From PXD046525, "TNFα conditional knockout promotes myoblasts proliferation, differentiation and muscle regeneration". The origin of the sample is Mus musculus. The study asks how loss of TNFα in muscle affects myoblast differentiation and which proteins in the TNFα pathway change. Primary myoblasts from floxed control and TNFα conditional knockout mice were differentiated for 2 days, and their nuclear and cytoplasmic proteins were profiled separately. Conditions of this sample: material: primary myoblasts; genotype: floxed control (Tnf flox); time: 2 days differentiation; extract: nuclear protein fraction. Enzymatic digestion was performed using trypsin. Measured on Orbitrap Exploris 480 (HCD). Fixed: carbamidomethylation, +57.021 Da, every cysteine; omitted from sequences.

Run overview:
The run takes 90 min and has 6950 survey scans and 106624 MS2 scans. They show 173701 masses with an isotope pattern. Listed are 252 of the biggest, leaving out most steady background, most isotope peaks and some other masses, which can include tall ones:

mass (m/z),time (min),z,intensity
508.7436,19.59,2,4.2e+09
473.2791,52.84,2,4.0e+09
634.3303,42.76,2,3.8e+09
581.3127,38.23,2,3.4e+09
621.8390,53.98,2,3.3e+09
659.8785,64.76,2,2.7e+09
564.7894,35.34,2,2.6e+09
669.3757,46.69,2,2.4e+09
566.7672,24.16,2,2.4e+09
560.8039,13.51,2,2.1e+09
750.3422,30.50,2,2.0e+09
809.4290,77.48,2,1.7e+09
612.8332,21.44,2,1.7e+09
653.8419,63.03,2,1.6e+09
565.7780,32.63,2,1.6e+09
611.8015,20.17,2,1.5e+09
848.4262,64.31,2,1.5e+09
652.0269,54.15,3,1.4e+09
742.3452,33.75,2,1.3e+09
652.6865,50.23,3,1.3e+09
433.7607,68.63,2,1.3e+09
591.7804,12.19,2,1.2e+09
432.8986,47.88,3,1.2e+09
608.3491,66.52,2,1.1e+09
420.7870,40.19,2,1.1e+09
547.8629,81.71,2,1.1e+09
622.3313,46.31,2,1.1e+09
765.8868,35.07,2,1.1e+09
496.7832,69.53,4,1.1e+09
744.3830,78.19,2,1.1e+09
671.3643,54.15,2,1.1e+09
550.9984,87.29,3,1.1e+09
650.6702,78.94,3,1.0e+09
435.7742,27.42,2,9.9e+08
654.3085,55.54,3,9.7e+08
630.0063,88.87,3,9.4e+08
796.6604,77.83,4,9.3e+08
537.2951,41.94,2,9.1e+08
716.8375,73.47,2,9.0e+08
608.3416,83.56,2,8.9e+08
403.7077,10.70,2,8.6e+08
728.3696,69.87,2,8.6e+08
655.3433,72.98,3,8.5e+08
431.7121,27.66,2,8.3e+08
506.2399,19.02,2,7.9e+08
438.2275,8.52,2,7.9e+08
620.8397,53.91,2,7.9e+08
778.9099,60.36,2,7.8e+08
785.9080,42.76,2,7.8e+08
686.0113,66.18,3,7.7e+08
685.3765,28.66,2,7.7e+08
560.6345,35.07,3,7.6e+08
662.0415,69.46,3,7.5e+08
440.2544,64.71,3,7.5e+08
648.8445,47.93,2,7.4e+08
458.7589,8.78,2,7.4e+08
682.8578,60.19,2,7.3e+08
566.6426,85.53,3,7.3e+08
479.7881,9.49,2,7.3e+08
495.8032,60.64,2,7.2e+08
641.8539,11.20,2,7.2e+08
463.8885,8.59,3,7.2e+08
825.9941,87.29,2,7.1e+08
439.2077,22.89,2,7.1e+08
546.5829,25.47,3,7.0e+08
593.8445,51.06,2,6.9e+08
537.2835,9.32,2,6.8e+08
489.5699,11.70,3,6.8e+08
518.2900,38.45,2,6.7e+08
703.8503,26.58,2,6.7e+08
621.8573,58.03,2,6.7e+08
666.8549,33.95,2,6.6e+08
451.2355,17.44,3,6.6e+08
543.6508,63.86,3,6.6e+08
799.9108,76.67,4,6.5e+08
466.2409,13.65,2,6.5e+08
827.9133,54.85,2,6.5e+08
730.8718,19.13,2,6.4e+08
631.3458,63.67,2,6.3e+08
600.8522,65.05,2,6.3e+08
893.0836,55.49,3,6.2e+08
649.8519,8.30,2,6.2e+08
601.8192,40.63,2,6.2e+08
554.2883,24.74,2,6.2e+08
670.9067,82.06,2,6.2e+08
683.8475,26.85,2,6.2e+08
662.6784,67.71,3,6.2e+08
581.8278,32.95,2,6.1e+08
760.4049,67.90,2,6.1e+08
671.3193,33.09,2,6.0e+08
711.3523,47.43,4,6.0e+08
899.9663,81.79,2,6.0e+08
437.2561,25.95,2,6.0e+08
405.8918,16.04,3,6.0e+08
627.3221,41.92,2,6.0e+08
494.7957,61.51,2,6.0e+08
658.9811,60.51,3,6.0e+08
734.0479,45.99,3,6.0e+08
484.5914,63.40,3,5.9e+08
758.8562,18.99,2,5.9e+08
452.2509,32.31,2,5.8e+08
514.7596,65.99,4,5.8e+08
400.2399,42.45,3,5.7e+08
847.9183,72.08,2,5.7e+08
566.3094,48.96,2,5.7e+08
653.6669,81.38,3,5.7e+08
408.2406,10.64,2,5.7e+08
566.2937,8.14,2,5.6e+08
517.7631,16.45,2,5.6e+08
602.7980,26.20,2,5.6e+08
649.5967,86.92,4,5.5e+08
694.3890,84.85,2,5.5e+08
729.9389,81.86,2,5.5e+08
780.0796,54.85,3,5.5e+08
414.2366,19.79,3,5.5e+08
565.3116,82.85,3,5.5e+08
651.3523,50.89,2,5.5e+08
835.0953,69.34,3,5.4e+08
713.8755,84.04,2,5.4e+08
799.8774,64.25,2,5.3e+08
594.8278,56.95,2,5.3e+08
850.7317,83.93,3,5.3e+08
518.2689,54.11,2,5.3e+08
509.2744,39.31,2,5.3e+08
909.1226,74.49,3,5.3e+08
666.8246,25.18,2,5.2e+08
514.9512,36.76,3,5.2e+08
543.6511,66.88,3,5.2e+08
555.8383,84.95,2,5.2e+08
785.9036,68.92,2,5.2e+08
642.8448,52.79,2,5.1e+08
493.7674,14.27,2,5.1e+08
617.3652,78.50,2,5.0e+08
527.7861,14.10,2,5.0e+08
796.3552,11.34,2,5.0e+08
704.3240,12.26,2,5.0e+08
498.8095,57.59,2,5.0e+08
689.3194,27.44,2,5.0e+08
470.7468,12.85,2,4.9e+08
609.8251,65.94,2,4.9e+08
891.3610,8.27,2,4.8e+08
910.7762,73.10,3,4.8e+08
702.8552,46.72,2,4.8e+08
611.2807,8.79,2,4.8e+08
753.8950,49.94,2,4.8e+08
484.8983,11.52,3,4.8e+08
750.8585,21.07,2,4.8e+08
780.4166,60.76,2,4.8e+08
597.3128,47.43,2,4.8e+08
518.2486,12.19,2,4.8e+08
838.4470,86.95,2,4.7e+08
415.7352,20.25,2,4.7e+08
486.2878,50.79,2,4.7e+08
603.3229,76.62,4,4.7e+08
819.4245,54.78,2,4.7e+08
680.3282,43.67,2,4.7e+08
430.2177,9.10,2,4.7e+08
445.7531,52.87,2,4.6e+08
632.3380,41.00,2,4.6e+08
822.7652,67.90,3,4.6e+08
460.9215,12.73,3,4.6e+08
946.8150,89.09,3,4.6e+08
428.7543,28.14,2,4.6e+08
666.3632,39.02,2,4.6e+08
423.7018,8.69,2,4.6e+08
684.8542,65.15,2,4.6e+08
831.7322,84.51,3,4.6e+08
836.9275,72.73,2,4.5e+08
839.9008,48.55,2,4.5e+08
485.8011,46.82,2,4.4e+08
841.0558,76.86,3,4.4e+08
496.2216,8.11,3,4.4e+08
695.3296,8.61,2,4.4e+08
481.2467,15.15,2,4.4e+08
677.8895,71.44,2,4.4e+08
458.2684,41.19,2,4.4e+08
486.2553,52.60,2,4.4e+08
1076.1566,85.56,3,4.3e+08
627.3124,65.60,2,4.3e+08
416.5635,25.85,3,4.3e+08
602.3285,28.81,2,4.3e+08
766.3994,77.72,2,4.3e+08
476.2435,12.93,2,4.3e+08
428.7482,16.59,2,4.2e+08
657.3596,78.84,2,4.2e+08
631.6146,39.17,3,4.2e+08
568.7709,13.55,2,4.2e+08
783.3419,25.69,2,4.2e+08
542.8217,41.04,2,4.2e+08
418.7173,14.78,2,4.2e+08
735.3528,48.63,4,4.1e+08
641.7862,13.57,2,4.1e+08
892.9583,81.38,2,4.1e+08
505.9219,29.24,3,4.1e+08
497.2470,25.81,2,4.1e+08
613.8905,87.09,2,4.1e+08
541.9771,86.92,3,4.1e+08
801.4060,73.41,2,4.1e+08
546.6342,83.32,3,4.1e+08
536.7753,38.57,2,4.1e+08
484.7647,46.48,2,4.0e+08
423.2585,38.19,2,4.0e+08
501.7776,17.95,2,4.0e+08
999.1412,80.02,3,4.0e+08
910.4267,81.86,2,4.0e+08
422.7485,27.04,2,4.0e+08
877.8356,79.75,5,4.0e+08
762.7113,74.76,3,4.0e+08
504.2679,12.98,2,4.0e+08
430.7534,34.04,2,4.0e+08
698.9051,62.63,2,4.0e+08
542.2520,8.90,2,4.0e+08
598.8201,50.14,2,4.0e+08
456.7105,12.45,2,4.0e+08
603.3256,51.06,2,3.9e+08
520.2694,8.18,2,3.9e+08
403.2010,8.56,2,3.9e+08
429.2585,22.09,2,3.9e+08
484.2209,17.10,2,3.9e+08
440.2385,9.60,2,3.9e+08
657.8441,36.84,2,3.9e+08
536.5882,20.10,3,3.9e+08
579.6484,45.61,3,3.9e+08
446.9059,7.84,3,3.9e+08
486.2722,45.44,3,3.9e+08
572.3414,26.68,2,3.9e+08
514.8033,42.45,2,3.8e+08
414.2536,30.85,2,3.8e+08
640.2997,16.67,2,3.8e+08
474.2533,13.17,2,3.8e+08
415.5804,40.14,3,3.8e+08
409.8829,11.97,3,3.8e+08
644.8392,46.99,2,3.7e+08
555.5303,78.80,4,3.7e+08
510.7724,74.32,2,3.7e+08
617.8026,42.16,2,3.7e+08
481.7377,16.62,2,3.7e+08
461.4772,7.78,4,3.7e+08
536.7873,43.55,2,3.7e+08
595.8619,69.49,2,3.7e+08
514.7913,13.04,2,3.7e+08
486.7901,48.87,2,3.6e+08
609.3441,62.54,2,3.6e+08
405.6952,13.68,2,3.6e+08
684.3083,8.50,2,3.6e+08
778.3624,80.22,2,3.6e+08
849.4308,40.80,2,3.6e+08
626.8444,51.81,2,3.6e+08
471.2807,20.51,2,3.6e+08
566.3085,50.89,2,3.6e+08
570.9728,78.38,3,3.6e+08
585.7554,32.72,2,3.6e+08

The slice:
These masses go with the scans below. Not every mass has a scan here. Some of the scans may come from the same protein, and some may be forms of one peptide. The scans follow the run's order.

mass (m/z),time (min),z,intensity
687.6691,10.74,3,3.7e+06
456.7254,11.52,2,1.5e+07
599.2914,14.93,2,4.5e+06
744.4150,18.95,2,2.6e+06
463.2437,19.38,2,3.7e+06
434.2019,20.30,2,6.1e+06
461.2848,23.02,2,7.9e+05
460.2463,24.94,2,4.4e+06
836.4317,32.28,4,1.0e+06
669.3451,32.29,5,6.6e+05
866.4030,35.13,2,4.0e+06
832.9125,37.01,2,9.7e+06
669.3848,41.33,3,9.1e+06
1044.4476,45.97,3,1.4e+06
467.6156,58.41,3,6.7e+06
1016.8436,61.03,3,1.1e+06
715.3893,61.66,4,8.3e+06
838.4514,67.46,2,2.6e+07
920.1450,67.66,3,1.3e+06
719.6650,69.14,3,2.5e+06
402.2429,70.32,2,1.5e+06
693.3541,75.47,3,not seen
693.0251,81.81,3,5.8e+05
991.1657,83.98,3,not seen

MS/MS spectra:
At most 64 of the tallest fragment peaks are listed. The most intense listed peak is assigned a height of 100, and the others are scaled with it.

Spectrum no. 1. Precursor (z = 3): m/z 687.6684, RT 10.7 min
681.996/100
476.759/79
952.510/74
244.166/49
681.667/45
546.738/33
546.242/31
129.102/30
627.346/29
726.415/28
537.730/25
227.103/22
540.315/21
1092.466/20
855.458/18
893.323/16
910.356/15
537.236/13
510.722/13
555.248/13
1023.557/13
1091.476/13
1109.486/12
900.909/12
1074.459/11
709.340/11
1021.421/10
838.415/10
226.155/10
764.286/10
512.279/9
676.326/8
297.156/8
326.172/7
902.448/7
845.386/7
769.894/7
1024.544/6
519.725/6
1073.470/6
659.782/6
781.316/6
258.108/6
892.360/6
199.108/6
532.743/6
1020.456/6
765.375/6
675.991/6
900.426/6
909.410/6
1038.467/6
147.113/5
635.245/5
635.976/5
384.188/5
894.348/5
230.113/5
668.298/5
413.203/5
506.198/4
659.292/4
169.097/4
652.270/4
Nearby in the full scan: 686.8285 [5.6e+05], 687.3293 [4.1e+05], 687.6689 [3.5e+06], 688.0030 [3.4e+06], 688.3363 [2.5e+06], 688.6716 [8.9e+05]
Marked peaks: y1 +K (147.113) | y2 +P (244.166) | y5 +PAQ (540.315) | y6 +S (627.346) | y7 +V (726.415) | y8 +E (855.458) | y9 +P (952.510) | y9++ (476.759) | y10 +A (1023.557) | y10++ (512.279) | y14++ (769.894) | y15++ +H (838.415) | y16++ +Q (902.448) | b2 +QE (258.108) | b5 +QHE (652.270) | b6 +E (781.316) | b7 +E (910.356) | b8++ +K (519.725) | b9 +A (1109.486) | b9++ (555.248) | b11++ +PE (668.298) | b15++ (845.386) | b16++ +Q (909.410) | y1-H2O (129.102) | y2-H2O (226.155) | b4-NH3 (506.198) | b5-NH3 (635.245) | b6-NH3 (764.286) | b7-NH3 (893.323) | b8-NH3 (1021.421) | b8-H2O++ (510.722) | b9-H2O (1091.476) | b9-NH3 (1092.466) | b9-H2O++ (546.242) | b9-NH3++ (546.738) | b11-H2O++ (659.292) | b11-NH3++ (659.782) | b16-H2O++ (900.426) | b16-NH3++ (900.909) | a2 (230.113) | precursor-H2O+++ (681.667) | precursor-NH3+++ (681.996) | int. AP (169.097) | int. PE-CO (199.108) | int. PE (227.103) | int. PAQ (297.156) | int. PEV (326.172) | int. SPAQ (384.188) | int. PEVS (413.203)
Proposed peptide: QEQHEEEKAPEVSPAQPK
Confidence in the match: 0.99
From: Protein PRRC2C (Prrc2c, Q3TLH4)

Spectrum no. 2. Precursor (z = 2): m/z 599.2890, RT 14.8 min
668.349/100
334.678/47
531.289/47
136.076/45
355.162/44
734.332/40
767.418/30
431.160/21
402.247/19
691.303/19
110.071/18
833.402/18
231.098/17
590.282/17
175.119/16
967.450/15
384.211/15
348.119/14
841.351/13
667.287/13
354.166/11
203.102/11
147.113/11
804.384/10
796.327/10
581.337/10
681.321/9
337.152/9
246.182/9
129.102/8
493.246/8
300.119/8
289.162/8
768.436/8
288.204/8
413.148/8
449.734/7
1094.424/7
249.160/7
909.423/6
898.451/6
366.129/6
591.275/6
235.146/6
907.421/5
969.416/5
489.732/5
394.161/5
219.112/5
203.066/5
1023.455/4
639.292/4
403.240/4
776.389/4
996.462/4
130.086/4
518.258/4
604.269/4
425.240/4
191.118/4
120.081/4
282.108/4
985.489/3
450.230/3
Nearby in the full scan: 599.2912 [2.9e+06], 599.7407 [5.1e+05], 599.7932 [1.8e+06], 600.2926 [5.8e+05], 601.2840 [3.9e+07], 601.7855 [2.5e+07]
Marked peaks: -
Proposed peptide: unidentified
Part of the spectrum fits: TEYLSNADER, 2+, precursor 599.27. Ions: y1 (175.119) | b2 (231.098) | b3 (394.161) | y5 (604.269) | y6 (691.303) | y7 (804.384) | y8 (967.450)

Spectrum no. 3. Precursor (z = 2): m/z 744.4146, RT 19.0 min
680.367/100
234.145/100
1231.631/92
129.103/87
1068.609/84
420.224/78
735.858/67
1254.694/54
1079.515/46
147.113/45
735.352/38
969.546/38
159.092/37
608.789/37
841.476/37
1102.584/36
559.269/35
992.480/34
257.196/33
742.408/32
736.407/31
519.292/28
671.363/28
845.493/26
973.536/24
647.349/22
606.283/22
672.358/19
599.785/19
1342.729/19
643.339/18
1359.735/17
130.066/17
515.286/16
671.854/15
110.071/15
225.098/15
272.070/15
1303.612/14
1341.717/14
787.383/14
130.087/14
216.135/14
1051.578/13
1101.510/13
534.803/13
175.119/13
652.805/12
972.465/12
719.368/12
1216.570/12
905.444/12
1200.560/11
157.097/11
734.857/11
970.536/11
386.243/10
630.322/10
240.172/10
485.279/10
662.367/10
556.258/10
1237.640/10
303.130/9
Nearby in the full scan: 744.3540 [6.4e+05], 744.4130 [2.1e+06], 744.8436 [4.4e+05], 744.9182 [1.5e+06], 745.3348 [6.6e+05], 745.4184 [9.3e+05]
Marked peaks: y1 +K (147.113) | y2 +S (234.145) | y3 +W (420.224) | y4 +V (519.292) | y5 +Q (647.349) | y7 +VV (845.493) | y8 +Q (973.536) | y9 +E (1102.584) | y10 +E (1231.631) | y11 +K (1359.735) | y11++ (680.367) | b2 +KK (257.196) | b3 +E (386.243) | b4 +E (515.286) | b5 +Q (643.339) | b6 +V (742.408) | b7 +V (841.476) | b8 +Q (969.546) | b8++ (485.279) | b9 +V (1068.609) | b9++ (534.803) | b10 +W (1254.694) | b11 +S (1341.717) | b11++ (671.363) | y1-H2O (129.103) | y1-NH3 (130.087) | y2-H2O (216.135) | y5-NH3 (630.322) | y11-NH3++ (671.854) | b2-NH3 (240.172) | b9-NH3 (1051.578) | b10-NH3 (1237.640) | b11-H2O++ (662.367) | imm. W (159.092) | b11 M+1 (1342.729)
Proposed peptide: KKEEQVVQVWSK
Confidence in the match: 0.99
From: Protein PRRC2C (Prrc2c, Q3TLH4)
Probable second peptide in the scan: QCVENADLPEGEK, 2+, precursor 744.84. Ions: y5 (559.269) | y6 (672.358) | y7 (787.383) | y9 (972.465) | y10 (1101.510)

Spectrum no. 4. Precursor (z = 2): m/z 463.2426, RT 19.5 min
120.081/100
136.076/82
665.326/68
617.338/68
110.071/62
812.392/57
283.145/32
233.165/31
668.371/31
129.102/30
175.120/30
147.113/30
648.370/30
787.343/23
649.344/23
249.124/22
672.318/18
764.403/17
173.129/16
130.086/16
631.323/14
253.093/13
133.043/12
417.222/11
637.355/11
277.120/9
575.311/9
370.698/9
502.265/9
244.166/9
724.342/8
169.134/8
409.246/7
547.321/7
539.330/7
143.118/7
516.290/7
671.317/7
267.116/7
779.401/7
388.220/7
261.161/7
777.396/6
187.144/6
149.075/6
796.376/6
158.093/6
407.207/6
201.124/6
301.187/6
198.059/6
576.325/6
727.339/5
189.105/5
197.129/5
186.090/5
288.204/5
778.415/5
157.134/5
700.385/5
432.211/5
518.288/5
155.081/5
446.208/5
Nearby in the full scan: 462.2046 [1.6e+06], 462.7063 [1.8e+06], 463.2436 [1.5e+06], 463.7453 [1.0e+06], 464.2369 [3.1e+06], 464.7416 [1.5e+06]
Marked peaks: y1 +K (147.113) | y2 +P (244.166) | y3 +G (301.187) | y4 +S (388.220) | y5 +N (502.265) | y6 +Y (665.326) | y7 +F (812.392) | b2 +IF (261.161) | y1-H2O (129.102) | y1-NH3 (130.086) | a2 (233.165) | imm. F (120.081) | imm. Y (136.076)
Proposed peptide: IFYNSGPK
Confidence in the match: 0.99
From: Tudor domain-containing protein 3 (Tdrd3, Q91W18)

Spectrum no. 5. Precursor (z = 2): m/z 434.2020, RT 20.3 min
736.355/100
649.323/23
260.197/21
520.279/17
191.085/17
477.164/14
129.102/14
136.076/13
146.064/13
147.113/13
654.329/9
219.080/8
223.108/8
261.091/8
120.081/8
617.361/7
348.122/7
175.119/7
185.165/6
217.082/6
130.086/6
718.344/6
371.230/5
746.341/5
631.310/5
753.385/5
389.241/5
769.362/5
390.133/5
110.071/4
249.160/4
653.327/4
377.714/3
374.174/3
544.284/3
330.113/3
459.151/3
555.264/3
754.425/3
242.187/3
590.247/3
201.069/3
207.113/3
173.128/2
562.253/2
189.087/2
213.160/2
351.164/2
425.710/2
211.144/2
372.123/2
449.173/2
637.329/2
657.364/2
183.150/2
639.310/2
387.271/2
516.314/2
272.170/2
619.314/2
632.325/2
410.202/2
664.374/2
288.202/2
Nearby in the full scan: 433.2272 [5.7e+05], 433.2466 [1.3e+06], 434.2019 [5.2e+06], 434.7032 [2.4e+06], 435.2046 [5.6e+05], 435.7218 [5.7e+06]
Marked peaks: y1 +K (147.113) | y2 +L (260.197) | y3 +E (389.241) | y4 +M (520.279) | y5 +E (649.323) | y6 +S (736.355) | b2 +MS (219.080) | b3 +E (348.122) | y1-H2O (129.102) | y1-NH3 (130.086) | y2-H2O (242.187) | y3-H2O (371.230) | y5-H2O (631.310) | y6-H2O (718.344) | b2-H2O (201.069) | b3-H2O (330.113) | a2 (191.085) | int. SE-CO (189.087) | int. SE (217.082) | int. EM (261.091) | int. EME-H2O (372.123) | int. MEL (374.174) | int. EME (390.133) | int. SEME (477.164)
Proposed peptide: MSEMELK
Confidence in the match: 0.99
From: Protein PRRC2C (Prrc2c, Q3TLH4)

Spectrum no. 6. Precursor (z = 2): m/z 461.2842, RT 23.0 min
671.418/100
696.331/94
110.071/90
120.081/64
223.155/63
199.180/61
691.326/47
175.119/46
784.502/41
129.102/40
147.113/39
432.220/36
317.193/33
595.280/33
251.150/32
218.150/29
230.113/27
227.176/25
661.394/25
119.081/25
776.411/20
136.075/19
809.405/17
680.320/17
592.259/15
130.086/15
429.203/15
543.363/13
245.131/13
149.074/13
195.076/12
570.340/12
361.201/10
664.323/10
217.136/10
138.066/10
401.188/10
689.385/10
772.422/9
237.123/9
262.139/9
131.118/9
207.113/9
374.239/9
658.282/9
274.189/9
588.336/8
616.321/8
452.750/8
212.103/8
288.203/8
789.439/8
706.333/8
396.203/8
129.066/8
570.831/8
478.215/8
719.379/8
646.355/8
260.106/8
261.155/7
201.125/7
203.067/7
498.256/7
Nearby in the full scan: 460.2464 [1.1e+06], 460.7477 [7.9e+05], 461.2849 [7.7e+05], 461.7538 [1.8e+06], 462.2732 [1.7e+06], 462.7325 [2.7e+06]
Marked peaks: y1 +R (175.119) | y2 +I (288.203) | y5 +ALA (543.363) | y6 +Q (671.418) | y7 +I (784.502) | b2 +HI (251.150) | b3-H2O (361.201) | a2 (223.155) | imm. H (110.071)
Proposed peptide: HIQALAIR
Confidence in the match: 0.80
Close rivals: another sequence or form (0.20)
From: Insulin-degrading enzyme (Ide, Q9JHR7), if the peptide is right

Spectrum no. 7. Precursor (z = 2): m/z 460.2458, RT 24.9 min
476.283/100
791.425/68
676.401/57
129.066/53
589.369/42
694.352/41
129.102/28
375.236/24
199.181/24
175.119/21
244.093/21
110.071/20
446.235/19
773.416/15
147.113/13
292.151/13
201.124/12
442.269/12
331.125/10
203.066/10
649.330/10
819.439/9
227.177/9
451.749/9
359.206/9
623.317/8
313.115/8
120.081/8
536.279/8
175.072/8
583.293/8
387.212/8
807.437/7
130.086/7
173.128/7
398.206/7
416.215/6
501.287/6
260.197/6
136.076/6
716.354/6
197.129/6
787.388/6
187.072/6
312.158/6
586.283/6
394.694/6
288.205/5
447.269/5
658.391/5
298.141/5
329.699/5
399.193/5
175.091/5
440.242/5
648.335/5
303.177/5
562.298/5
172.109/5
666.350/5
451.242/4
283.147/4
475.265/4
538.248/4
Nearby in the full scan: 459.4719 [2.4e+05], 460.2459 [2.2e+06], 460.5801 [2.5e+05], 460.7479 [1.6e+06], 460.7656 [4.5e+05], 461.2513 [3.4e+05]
Marked peaks: y1 +R (175.119) | y2 +L (288.205) | y3 +S (375.236) | y4 +T (476.283) | y5 +L (589.369) | y6 +S (676.401) | y7 +D (791.425) | b2 +GA (129.066) | b3 +D (244.093) | b4 +S (331.125) | y6-H2O (658.391) | y6-H2O++ (329.699) | y7-H2O (773.416) | y7-H2O++ (387.212) | b4-H2O (313.115) | precursor-H2O++ (451.242) | int. SL-CO (173.128) | int. DS-CO (175.072) | int. AD (187.072) | int. SL (201.124) | int. DS (203.066)
Proposed peptide: GADSLTSLR
Confidence in the match: 0.99
From: Transcription factor BTF3 (Btf3, Q64152) (or a close relative)

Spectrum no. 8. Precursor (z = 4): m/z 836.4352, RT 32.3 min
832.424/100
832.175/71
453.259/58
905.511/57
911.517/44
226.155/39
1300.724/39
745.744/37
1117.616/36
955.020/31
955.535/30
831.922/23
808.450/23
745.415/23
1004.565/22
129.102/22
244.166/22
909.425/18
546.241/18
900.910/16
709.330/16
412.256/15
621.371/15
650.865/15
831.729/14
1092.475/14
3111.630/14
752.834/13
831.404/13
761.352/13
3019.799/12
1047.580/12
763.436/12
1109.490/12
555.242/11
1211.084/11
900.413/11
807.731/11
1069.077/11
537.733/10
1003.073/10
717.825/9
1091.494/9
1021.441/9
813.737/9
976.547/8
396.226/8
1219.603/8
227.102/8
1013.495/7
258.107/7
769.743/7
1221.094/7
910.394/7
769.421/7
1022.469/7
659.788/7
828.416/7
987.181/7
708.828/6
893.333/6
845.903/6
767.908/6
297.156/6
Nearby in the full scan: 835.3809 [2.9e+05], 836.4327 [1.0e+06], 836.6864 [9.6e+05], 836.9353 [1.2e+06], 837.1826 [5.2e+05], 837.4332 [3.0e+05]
Relative to scan 1, this peptide measures about 1281.73 Da heavier. Shared peaks include scan 1's b2, b9, b9++, b16++ and y2. Shifted by that mass, divided by the ion's charge: scan 1's y9++ to 1117.616 (y23++ here).
Marked peaks: y2 +PK (244.166) | y4 +PA (412.256) | y8 (808.450) | y9 +P (905.511) | y9++ (453.259) | y10 +A (976.547) | y11 +A (1047.580) | y14 +PGV (1300.724) | y14++ (650.865) | y16++ +PK (763.436) | y19++ +PAQ (911.517) | y20++ +S (955.020) | y21++ +V (1004.565) | y22++ +E (1069.077) | y23++ +P (1117.616) | y23+++ (745.415) | b2 +QE (258.107) | b9 (1109.490) | b9++ (555.242) | b12++ +PEV (717.825) | b13++ +S (761.352) | b16++ +PAQ (909.425) | b23++ (1219.603) | y1-H2O (129.102) | y2-H2O (226.155) | y8-NH3++ (396.226) | b7-NH3 (893.333) | b8-NH3 (1021.441) | b9-H2O (1091.494) | b9-NH3 (1092.475) | b9-H2O++ (546.241) | b11-NH3++ (659.788) | b12-H2O++ (708.828) | b13-NH3++ (752.834) | b16-H2O++ (900.413) | b16-NH3++ (900.910) | b18-NH3++ (1013.495) | b23-NH3++ (1211.084) | precursor-H2O++++ (831.922) | precursor-NH3++++ (832.175) | int. PE (227.102) | int. PAQ (297.156) | y23+++ M+1 (745.744) | precursor-NH3++++ M+1 (832.424)
Proposed peptide: QEQHEEEKAPEVSPAQPKPGVAAPPEVAPAPK
Confidence in the match: 0.90
From: Protein PRRC2C (Prrc2c, Q3TLH4)

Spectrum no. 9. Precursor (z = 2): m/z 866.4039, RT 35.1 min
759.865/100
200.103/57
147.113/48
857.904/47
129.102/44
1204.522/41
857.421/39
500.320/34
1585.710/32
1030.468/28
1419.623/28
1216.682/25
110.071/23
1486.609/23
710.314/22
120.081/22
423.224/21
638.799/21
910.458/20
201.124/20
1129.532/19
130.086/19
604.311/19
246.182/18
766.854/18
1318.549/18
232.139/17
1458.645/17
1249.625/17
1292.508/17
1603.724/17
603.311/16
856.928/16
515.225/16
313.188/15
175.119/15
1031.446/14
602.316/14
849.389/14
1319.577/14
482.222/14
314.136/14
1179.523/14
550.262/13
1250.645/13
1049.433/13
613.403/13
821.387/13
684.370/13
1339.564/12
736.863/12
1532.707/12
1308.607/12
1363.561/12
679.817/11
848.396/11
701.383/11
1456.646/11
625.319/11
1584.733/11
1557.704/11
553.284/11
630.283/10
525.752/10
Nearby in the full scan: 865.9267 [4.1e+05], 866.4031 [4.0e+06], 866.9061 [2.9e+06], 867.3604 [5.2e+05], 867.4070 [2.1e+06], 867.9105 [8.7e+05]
Marked peaks: -
Proposed peptide: unidentified
Part of the spectrum fits: KSSGEIVYCGQVFEK, 2+, precursor 865.92. Ions: y1 (147.113) | y3 (423.224) | b6 (602.316) | b7 (701.383) | y8 (1030.468) | y9 (1129.532) | b14 (1584.733)

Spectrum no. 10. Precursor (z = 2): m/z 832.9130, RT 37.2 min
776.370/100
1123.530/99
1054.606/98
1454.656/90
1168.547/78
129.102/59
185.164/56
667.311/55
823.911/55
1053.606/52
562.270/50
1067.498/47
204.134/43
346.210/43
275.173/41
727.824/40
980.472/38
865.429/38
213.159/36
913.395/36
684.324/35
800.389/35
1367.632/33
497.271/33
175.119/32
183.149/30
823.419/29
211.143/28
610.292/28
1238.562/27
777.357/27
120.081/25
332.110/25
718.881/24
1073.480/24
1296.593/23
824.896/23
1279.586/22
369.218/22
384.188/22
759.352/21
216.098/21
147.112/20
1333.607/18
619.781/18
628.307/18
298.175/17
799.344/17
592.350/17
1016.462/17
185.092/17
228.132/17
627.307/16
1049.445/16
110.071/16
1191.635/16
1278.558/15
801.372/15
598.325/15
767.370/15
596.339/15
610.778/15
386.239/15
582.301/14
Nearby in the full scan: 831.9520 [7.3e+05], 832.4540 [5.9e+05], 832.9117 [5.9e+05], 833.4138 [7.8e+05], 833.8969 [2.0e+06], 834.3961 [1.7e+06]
Marked peaks: y1 +K (147.112) | y2 +G (204.134) | y3 +A (275.173) | y4 +A (346.210) | y6 +FV (592.350) | y9 +GTD (865.429) | y10 +N[Deamidated] (980.472) | y11 +S (1067.498) | y12 +T (1168.547) | y13 +Q (1296.593) | y14 +A (1367.632) | y14++ (684.324) | y15 +S (1454.656) | y16++ +P (776.370) | b2 +LP (211.143) | b3 +S (298.175) | b4 +A (369.218) | b5 +Q (497.271) | b6 +T (598.325) | b8 +SN[Deamidated] (800.389) | b11 +GTD (1073.480) | y1-H2O (129.102) | y13-NH3 (1279.586) | y16-H2O++ (767.370) | a2 (183.149) | precursor-H2O++ (823.911) | int. PS (185.092) | int. PSAQ (384.188) | imm. F (120.081)
Proposed peptide: LPSAQTSN[Deamidated]GTDFVAAGK
Confidence in the match: 0.99
From: Protein PRRC2C (Prrc2c, Q3TLH4)

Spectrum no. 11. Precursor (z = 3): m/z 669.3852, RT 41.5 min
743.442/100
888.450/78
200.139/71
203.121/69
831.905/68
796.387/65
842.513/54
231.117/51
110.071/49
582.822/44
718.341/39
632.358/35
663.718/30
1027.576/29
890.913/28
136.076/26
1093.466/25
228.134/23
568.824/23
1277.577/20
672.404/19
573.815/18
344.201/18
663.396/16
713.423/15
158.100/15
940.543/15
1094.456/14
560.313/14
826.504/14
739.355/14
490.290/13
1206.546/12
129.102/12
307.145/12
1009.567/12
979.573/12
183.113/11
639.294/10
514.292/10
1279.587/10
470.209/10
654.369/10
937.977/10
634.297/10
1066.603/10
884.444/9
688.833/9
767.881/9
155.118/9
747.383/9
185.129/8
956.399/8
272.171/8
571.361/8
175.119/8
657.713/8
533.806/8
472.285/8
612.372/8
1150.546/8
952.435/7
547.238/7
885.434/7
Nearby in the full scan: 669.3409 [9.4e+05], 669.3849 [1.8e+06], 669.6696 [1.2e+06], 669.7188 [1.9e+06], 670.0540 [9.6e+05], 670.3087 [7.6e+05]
Marked peaks: -
Proposed peptide: none found
Part of the spectrum fits: NLDSTTVAIHDEEIYCK, 3+, precursor 669.98. Ions: b2 (228.134) | y2 (307.145) | y3 (470.209) | y7 (956.399) | y8 (1093.466) | y9 (1206.546) | y10 (1277.577)

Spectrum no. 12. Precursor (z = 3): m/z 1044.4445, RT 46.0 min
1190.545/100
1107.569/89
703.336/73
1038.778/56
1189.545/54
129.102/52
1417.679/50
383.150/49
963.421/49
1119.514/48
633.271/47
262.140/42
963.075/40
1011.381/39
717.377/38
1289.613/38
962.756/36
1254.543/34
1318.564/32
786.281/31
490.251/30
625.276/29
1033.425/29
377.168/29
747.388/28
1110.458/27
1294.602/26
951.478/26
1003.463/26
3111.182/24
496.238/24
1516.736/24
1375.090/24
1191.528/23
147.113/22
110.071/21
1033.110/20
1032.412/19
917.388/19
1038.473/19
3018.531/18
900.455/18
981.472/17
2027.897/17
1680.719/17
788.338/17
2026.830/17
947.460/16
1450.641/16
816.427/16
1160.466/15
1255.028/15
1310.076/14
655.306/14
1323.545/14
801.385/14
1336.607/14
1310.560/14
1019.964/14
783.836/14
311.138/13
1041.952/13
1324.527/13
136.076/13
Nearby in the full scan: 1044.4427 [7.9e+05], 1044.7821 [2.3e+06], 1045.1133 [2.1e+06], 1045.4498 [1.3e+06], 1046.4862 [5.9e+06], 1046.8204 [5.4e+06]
Marked peaks: y1 +K (147.113) | y2 +D (262.140) | y3 +D (377.168) | y4 +L (490.251) | y7 +GGI (717.377) | y10 +GND (1003.463) | y12 +GE (1189.545) | y13 +F (1336.607) | y14 +N (1450.641) | y16 +DD (1680.719) | y23++ (1318.564) | y24++ +L (1375.090) | y25+++ +H (962.756) | b3 +MNH (383.150) | b4 +L (496.238) | b5 +E (625.276) | b6 +Y (788.338) | b7 +E (917.388) | b8 +D (1032.412) | b9 +Q (1160.466) | b10 +Y (1323.545) | b12++ +KD (783.836) | y1-H2O (129.102) | y19-NH3++ (1041.952) | precursor-NH3+++ (1038.778) | imm. H (110.071) | imm. Y (136.076)
Proposed peptide: MNHLEYEDQYKDDNFGEGNDGGILDDK
Confidence in the match: 0.99
From: Double-strand-break repair protein rad21 homolog (Rad21, Q61550)

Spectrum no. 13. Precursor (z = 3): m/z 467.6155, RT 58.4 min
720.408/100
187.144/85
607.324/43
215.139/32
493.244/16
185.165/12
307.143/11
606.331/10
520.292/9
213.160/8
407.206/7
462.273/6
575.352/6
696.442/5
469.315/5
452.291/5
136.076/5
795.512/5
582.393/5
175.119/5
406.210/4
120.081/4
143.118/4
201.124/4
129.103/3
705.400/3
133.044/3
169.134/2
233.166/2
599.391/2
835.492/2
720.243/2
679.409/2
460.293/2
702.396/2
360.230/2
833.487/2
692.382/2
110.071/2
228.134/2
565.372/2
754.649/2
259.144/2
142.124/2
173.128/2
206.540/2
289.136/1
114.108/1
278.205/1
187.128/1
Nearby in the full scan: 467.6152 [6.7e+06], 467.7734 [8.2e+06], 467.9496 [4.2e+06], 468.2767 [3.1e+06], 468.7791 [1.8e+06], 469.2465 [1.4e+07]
Marked peaks: y2 +CK (307.143) | y3 +V (406.210) | y4 +S (493.244) | y5 +L (606.331) | y6 +V (705.400) | b4 (469.315) | b5 +I (582.393) | b6 +N (696.442) | b7 +V (795.512) | y1-H2O (129.103) | y2-H2O (289.136) | b3-H2O++ (169.134) | b4-NH3 (452.291) | b5-NH3 (565.372) | b6-NH3 (679.409) | imm. C(cam) (133.044)
Proposed peptide: KLININVLSVCK
Confidence in the match: 0.99
From: Very-long-chain 3-oxoacyl-CoA reductase (Hsd17b12, O70503)
Probable second peptide in the scan: TILSLMTR, 2+, precursor 467.77. Ions: y1 (175.119) | b2 (215.139) | y3 (407.206) | y4 (520.292) | y5 (607.324) | y6 (720.408)

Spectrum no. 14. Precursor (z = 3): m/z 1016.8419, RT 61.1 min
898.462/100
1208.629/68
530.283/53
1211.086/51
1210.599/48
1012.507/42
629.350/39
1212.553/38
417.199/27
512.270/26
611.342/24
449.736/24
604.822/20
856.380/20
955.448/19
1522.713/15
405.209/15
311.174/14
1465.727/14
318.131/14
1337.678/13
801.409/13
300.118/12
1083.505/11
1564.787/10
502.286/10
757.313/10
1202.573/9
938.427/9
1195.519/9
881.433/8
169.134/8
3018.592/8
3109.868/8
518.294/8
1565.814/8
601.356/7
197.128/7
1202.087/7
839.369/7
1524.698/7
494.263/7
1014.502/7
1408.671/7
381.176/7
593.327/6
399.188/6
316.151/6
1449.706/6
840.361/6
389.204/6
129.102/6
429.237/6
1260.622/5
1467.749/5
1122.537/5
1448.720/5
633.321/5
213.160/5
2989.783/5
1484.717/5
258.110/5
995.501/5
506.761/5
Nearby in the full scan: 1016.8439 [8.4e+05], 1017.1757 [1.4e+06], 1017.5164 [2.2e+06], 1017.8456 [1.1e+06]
Marked peaks: y4 (405.209) | y5 +I (518.294) | y6 +D (633.321) | y8 +PA (801.409) | y9 +P (898.462) | y9++ (449.736) | y10 +N (1012.507) | y10++ (506.761) | y12 +PV (1208.629) | y12++ (604.822) | y13 +E (1337.678) | y14 +Q (1465.727) | y15 +V (1564.787) | y24++ (1210.599) | b3 +TSE (318.131) | b4 +V (417.199) | b5 +L (530.283) | b6 +V (629.350) | b15 (1484.717) | y1-H2O (129.102) | y9-NH3 (881.433) | y14-NH3 (1448.720) | y24-NH3++ (1202.087) | b3-H2O (300.118) | b4-H2O (399.188) | b5-H2O (512.270) | b6-H2O (611.342) | a4 (389.204) | a5 (502.286) | a6 (601.356) | int. VP-CO (169.134) | int. VP (197.128) | int. VL (213.160) | int. QE (258.110) | int. PVN (311.174) | int. SEV (316.151) | int. PPAD (381.176) | int. SEVL (429.237) | int. PPADI (494.263)
Proposed peptide: TSEVLVPSN[Deamidated]GTANNVVQEPVNPPADISGNK
Confidence in the match: 0.60
Close rivals: TSEVLVPSNGTAN[Deamidated]NVVQEPVNPPADISGNK (0.10); TSEVLVPSNGTANN[Deamidated]VVQEPVNPPADISGNK (0.10); another sequence or form (0.20)
Positional isomers that this scan does not fully resolve.
From: Protein PRRC2C (Prrc2c, Q3TLH4)

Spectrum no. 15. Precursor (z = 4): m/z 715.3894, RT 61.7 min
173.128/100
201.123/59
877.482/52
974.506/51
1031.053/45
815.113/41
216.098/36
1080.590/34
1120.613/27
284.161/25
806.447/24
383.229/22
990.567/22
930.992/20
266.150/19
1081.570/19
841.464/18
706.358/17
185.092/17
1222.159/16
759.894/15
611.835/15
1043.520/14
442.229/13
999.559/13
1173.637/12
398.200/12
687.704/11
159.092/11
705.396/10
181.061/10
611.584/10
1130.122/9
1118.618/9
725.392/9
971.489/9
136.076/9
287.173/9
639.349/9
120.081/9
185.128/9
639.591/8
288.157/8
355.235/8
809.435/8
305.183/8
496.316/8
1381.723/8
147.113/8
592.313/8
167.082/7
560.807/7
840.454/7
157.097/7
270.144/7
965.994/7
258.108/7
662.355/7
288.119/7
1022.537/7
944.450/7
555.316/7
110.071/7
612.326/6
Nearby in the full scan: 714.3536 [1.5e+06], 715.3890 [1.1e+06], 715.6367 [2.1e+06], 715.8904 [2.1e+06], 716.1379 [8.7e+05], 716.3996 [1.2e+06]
Marked peaks: y1 +K (147.113) | y6 (725.392) | y10 (1120.613) | y10++ (560.807) | y12 +NF (1381.723) | y13++ +H (759.894) | y17++ (930.992) | y18++ +S (974.506) | y19++ +L (1031.053) | y19+++ (687.704) | y20++ +V (1080.590) | y21++ +V (1130.122) | y22++ +S (1173.637) | y23++ +P (1222.159) | y23+++ (815.113) | b2 +SL (201.123) | b3 +S (288.157) | y18-NH3++ (965.994) | y19-NH3++ (1022.537) | b3-H2O (270.144) | b4-H2O (398.200) | a2 (173.128) | int. PS-CO (157.097) | int. PS-H2O (167.082) | int. PS (185.092) | int. AI (185.128) | int. SQ (216.098) | int. QE (258.108) | int. PSV-H2O (266.150) | int. PSV (284.161) | int. PSVV (383.229) | int. QELA (442.229) | int. PSVVL (496.316) | imm. H (110.071) | imm. F (120.081)
Proposed peptide: SLSQPSVVLSGTAIHNFPAVQHQELAK
Confidence in the match: 0.99
From: Protein PRRC2C (Prrc2c, Q3TLH4)

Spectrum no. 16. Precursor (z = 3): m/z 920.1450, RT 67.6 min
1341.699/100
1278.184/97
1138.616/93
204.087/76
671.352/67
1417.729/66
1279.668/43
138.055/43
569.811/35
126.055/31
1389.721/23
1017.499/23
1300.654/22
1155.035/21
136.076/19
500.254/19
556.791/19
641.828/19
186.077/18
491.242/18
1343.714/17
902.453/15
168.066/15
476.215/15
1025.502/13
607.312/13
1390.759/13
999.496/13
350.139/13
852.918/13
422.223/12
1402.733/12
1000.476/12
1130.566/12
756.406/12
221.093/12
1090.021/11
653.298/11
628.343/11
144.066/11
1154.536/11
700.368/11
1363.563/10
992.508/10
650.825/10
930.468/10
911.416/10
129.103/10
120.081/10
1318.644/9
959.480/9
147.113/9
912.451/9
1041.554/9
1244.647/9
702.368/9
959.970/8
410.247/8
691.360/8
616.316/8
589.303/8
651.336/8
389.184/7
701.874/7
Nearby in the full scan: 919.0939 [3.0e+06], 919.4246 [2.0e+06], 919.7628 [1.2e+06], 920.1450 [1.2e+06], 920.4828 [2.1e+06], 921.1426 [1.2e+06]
Marked peaks: y1 +K (147.113) | y9 (1041.554) | y10 +P (1138.616) | y10++ (569.811) | b5 (628.343) | b6 +Q (756.406) | b7++ +S (422.223) | b8 +S (930.468) | b9 +S (1017.499) | b10 +L (1130.566) | b11++ +T (616.316) | b12 +S (1318.644) | b13 +V (1417.729) | y1-H2O (129.103) | b8-H2O (912.451) | b9-H2O (999.496) | b9-NH3 (1000.476) | b9-H2O++ (500.254) | b10-H2O++ (556.791) | b11-H2O++ (607.312) | b12-H2O (1300.654) | b12-H2O++ (650.825) | b13-H2O++ (700.368) | HexNAc fragment (138.055) | HexNAc fragment (144.066) | HexNAc-2H2O (168.066) | HexNAc-H2O (186.077) | HexNAc (204.087) | Y0++ (1278.184) | imm. F (120.081)
Proposed peptide: RETIQQSSSLTSVPPTTFSLTFK with O-linked sugar of composition HexNAc1 (+203.079 Da); the site is not settled
Confidence in the match: 0.90
From: Protein PRRC2C (Prrc2c, Q3TLH4)

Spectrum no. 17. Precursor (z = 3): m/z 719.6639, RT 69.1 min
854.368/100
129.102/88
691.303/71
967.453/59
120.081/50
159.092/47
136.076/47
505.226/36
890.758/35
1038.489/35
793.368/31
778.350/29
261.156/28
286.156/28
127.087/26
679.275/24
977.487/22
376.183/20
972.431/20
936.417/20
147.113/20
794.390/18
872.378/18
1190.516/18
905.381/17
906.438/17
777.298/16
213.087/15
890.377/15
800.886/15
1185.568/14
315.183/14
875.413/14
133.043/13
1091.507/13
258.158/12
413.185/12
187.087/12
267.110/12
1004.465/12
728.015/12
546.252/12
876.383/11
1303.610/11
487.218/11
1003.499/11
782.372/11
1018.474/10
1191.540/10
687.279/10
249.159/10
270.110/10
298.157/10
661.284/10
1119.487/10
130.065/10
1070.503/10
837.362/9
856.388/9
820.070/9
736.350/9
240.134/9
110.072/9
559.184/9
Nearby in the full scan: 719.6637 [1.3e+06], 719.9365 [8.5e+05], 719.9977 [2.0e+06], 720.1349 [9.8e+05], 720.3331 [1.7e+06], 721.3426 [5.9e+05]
Marked peaks: y1 +K (147.113) | y2 +N (261.156) | y3 +D (376.183) | y4 +E (505.226) | y5 +W (691.303) | y6 +Y (854.368) | y7 +L (967.453) | y8 +A (1038.489) | y9 +F (1185.568) | y14++ (872.378) | y15++ +K (936.417) | b2 +VW (286.156) | b8 (972.431) | b9 +F (1119.487) | b10 +A (1190.516) | b11 +L (1303.610) | y1-H2O (129.102) | y4-H2O (487.218) | b7-H2O (794.390) | a2 (258.158) | int. PGD (270.110) | int. WK (315.183) | int. PGDEC (559.184) | imm. F (120.081) | imm. C(cam) (133.043) | imm. Y (136.076) | imm. W (159.092)
Proposed peptide: VWKPGDECFALYWEDNK
Confidence in the match: 0.99
From: Tudor domain-containing protein 3 (Tdrd3, Q91W18)

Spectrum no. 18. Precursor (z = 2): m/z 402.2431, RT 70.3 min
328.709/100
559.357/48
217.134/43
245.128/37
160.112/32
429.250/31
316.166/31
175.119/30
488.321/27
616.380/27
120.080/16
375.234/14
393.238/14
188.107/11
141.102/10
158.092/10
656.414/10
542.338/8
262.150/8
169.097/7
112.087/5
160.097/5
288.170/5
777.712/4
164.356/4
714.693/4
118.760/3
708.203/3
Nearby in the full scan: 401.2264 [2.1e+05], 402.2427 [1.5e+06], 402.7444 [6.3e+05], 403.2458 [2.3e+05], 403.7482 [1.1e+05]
Marked peaks: y1 +R (175.119) | y2 +S (262.150) | y3 +I (375.234) | y4 +L (488.321) | y5 +A (559.357) | b2 +ML (245.128) | b3 +A (316.166) | b4 +L (429.250) | b5 +I (542.338) | y1-NH3 (158.092) | a2 (217.134) | a3 (288.170) | precursor-H2O++ (393.238) | imm. R-NH3 (112.087)
Proposed peptide: MLALISR
Confidence in the match: 0.99
From: ADP-ribosylation factor-like protein 8B (Arl8b, Q9CQW2)

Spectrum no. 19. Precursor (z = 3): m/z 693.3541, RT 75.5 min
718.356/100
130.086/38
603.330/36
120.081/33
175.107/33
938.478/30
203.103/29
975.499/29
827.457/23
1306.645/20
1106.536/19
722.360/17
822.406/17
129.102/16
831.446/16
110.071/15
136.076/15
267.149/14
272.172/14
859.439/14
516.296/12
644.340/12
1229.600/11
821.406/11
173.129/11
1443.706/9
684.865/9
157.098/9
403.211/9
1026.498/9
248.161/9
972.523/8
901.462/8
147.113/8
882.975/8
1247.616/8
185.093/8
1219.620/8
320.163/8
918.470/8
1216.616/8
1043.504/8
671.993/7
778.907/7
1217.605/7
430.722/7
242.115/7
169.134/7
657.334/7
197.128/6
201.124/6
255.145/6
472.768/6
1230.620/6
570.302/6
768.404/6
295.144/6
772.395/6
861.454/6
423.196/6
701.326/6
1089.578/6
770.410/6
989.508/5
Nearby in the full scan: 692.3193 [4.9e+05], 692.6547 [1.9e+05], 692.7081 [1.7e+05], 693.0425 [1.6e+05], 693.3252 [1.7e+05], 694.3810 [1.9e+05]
Marked peaks: y2 +PR (272.172) | y3 +M (403.211) | y4 +I (516.296) | y5 +S (603.330) | y6 +N[Deamidated] (718.356) | y7 +I (831.446) | y8 +S (918.470) | y9 +G (975.499) | y10 +M (1106.536) | y11 +L (1219.620) | y12 +S (1306.645) | y13 +H (1443.706) | y13++ (722.360) | y14++ +I (778.907) | y17++ +GYV (938.478) | b2 +TT (203.103) | b7 (772.395) | b8 +S (859.439) | b9 +L (972.523) | b12 +MGS (1247.616) | y2-NH3 (255.145) | y6-NH3 (701.326) | y8-NH3 (901.462) | b2-H2O (185.093) | b3-H2O (242.115) | b12-H2O (1229.600) | a2 (175.107) | int. SL-CO (173.129) | int. SL (201.124) | int. GYV (320.163) | imm. H (110.071) | imm. Y (136.076)
Proposed peptide: TTGYVIHSLMGSIN[Deamidated]SIMPR
Confidence in the match: 0.99
From: Very-long-chain 3-oxoacyl-CoA reductase (Hsd17b12, O70503)

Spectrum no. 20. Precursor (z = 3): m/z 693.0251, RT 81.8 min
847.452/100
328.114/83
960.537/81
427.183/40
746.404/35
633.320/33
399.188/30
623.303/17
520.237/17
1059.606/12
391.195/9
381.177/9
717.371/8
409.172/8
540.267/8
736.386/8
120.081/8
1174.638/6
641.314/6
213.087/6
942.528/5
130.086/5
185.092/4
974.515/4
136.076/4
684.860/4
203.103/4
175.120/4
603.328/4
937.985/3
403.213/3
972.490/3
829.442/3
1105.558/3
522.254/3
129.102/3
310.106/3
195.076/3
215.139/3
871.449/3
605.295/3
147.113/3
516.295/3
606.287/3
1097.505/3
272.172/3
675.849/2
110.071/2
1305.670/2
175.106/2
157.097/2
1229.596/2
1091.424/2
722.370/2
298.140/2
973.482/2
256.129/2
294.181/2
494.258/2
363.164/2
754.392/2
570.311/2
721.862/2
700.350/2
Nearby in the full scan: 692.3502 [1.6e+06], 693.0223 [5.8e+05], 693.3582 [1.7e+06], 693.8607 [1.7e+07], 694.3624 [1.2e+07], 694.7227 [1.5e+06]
Compared with scan 19, this peptide measures about 0.99 Da lighter. The peaks in common include scan 19's b2, y2, y3, y4 and y5. Moved by the same mass, divided by the ion's charge: that scan's y6 to 717.371, y9 to 974.515, y10 to 1105.558, y12 to 1305.670, y13++ to 721.862.
Marked peaks: y1 +R (175.120) | y2 +P (272.172) | y3 +M (403.213) | y4 +I (516.295) | y5 +S (603.328) | y6 +N (717.371) | y9 +GSI (974.515) | y10 +M (1105.558) | y12 +SL (1305.670) | y13++ +H (721.862) | y17++ (937.985) | b2 +TT (203.103) | b5 +GYV (522.254) | y6-NH3 (700.350) | b2-H2O (185.092) | b7-H2O (754.392) | b12-H2O (1229.596) | a2 (175.106) | a5 (494.258) | imm. H (110.071) | imm. Y (136.076) | y13++ M+1 (722.370)
Proposed peptide: TTGYVIHSLMGSINSIMPR
Confidence in the match: 0.90
From: Very-long-chain 3-oxoacyl-CoA reductase (Hsd17b12, O70503)

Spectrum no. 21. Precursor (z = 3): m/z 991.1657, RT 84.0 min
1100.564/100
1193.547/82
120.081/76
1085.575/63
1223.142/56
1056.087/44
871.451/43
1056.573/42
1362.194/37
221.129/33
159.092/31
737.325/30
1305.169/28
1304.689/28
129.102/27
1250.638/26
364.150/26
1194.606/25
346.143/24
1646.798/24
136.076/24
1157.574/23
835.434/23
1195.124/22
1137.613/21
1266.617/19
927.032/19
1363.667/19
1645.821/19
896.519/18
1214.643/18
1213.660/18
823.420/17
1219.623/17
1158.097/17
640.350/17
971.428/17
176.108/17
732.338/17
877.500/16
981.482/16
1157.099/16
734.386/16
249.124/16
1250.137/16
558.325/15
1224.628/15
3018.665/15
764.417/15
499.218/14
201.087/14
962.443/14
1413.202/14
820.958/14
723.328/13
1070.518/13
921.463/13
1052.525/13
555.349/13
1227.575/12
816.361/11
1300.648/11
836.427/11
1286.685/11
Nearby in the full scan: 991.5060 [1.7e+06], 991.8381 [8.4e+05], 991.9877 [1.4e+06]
Marked peaks: y9 (1085.575) | y10 +K (1213.660) | y13++ +SNI (764.417) | y14++ +L (820.958) | y15++ +L (877.500) | y16++ +V (927.032) | y18++ +EE (1056.087) | y19++ +Y (1137.613) | y21++ +GN (1223.142) | y22++ +Y (1304.689) | y23++ +D (1362.194) | b2 +FT (249.124) | b3 +D (364.150) | y7-H2O (871.451) | y21-NH3++ (1214.643) | b3-H2O (346.143) | a2 (221.129) | imm. F (120.081) | imm. Y (136.076) | imm. W (159.092)
Proposed peptide: FTDYGNYEEVLLSNIKPVQTEAWVR
Confidence in the match: 0.90
From: a variant or close relative of Tudor domain-containing protein 3 (Tdrd3, Q91W18)

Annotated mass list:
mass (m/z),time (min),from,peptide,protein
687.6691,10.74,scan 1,QEQHEEEKAPEVSPAQPK,Prrc2c
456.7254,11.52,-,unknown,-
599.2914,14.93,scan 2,unknown,-
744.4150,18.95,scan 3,KKEEQVVQVWSK,Prrc2c
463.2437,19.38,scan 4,IFYNSGPK,Tdrd3
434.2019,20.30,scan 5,MSEMELK,Prrc2c
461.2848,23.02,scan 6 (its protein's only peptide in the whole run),HIQALAIR (uncertain),"Ide, if the peptide is right (rests on one peptide)"
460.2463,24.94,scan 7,GADSLTSLR,Btf3 (or a close relative)
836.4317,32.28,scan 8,QEQHEEEKAPEVSPAQPKPGVAAPPEVAPAPK,Prrc2c
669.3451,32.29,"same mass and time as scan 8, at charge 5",QEQHEEEKAPEVSPAQPKPGVAAPPEVAPAPK,Prrc2c
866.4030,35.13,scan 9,unknown,-
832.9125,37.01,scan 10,LPSAQTSN[Deamidated]GTDFVAAGK,Prrc2c
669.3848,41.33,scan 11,unknown,-
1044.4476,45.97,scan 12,MNHLEYEDQYKDDNFGEGNDGGILDDK,Rad21
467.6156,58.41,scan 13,KLININVLSVCK,Hsd17b12
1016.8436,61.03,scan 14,TSEVLVPSN[Deamidated]GTANNVVQEPVNPPADISGNK (site uncertain),Prrc2c
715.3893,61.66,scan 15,SLSQPSVVLSGTAIHNFPAVQHQELAK,Prrc2c
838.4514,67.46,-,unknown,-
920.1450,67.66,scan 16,RETIQQSSSLTSVPPTTFSLTFK with O-linked sugar of composition HexNAc1 (+203.079 Da) (unlocalised),Prrc2c
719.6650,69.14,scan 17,VWKPGDECFALYWEDNK,Tdrd3
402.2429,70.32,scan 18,MLALISR,Arl8b
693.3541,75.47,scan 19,TTGYVIHSLMGSIN[Deamidated]SIMPR,Hsd17b12
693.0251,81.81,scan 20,TTGYVIHSLMGSINSIMPR,Hsd17b12
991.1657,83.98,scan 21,FTDYGNYEEVLLSNIKPVQTEAWVR,a variant or close relative of Tdrd3

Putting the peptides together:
- Scans 1, 3, 5, 8, 10, 14, 15 and 16: 8 peptides of Protein PRRC2C (Prrc2c, Q3TLH4). These scans cover residues 90-121, 1422-1451, 1673-1684, 1912-1928, 2179-2201, 2429-2455 and 2607-2613 of its 2846 residues.
- Scans 4, 17 and 21: 3 peptides of Tudor domain-containing protein 3 (Tdrd3, Q91W18) or of its close relatives.
- Scans 13, 19 and 20: 2 peptides of Very-long-chain 3-oxoacyl-CoA reductase (Hsd17b12, O70503). These scans cover residues 156-167 and 269-287 of its 312 residues.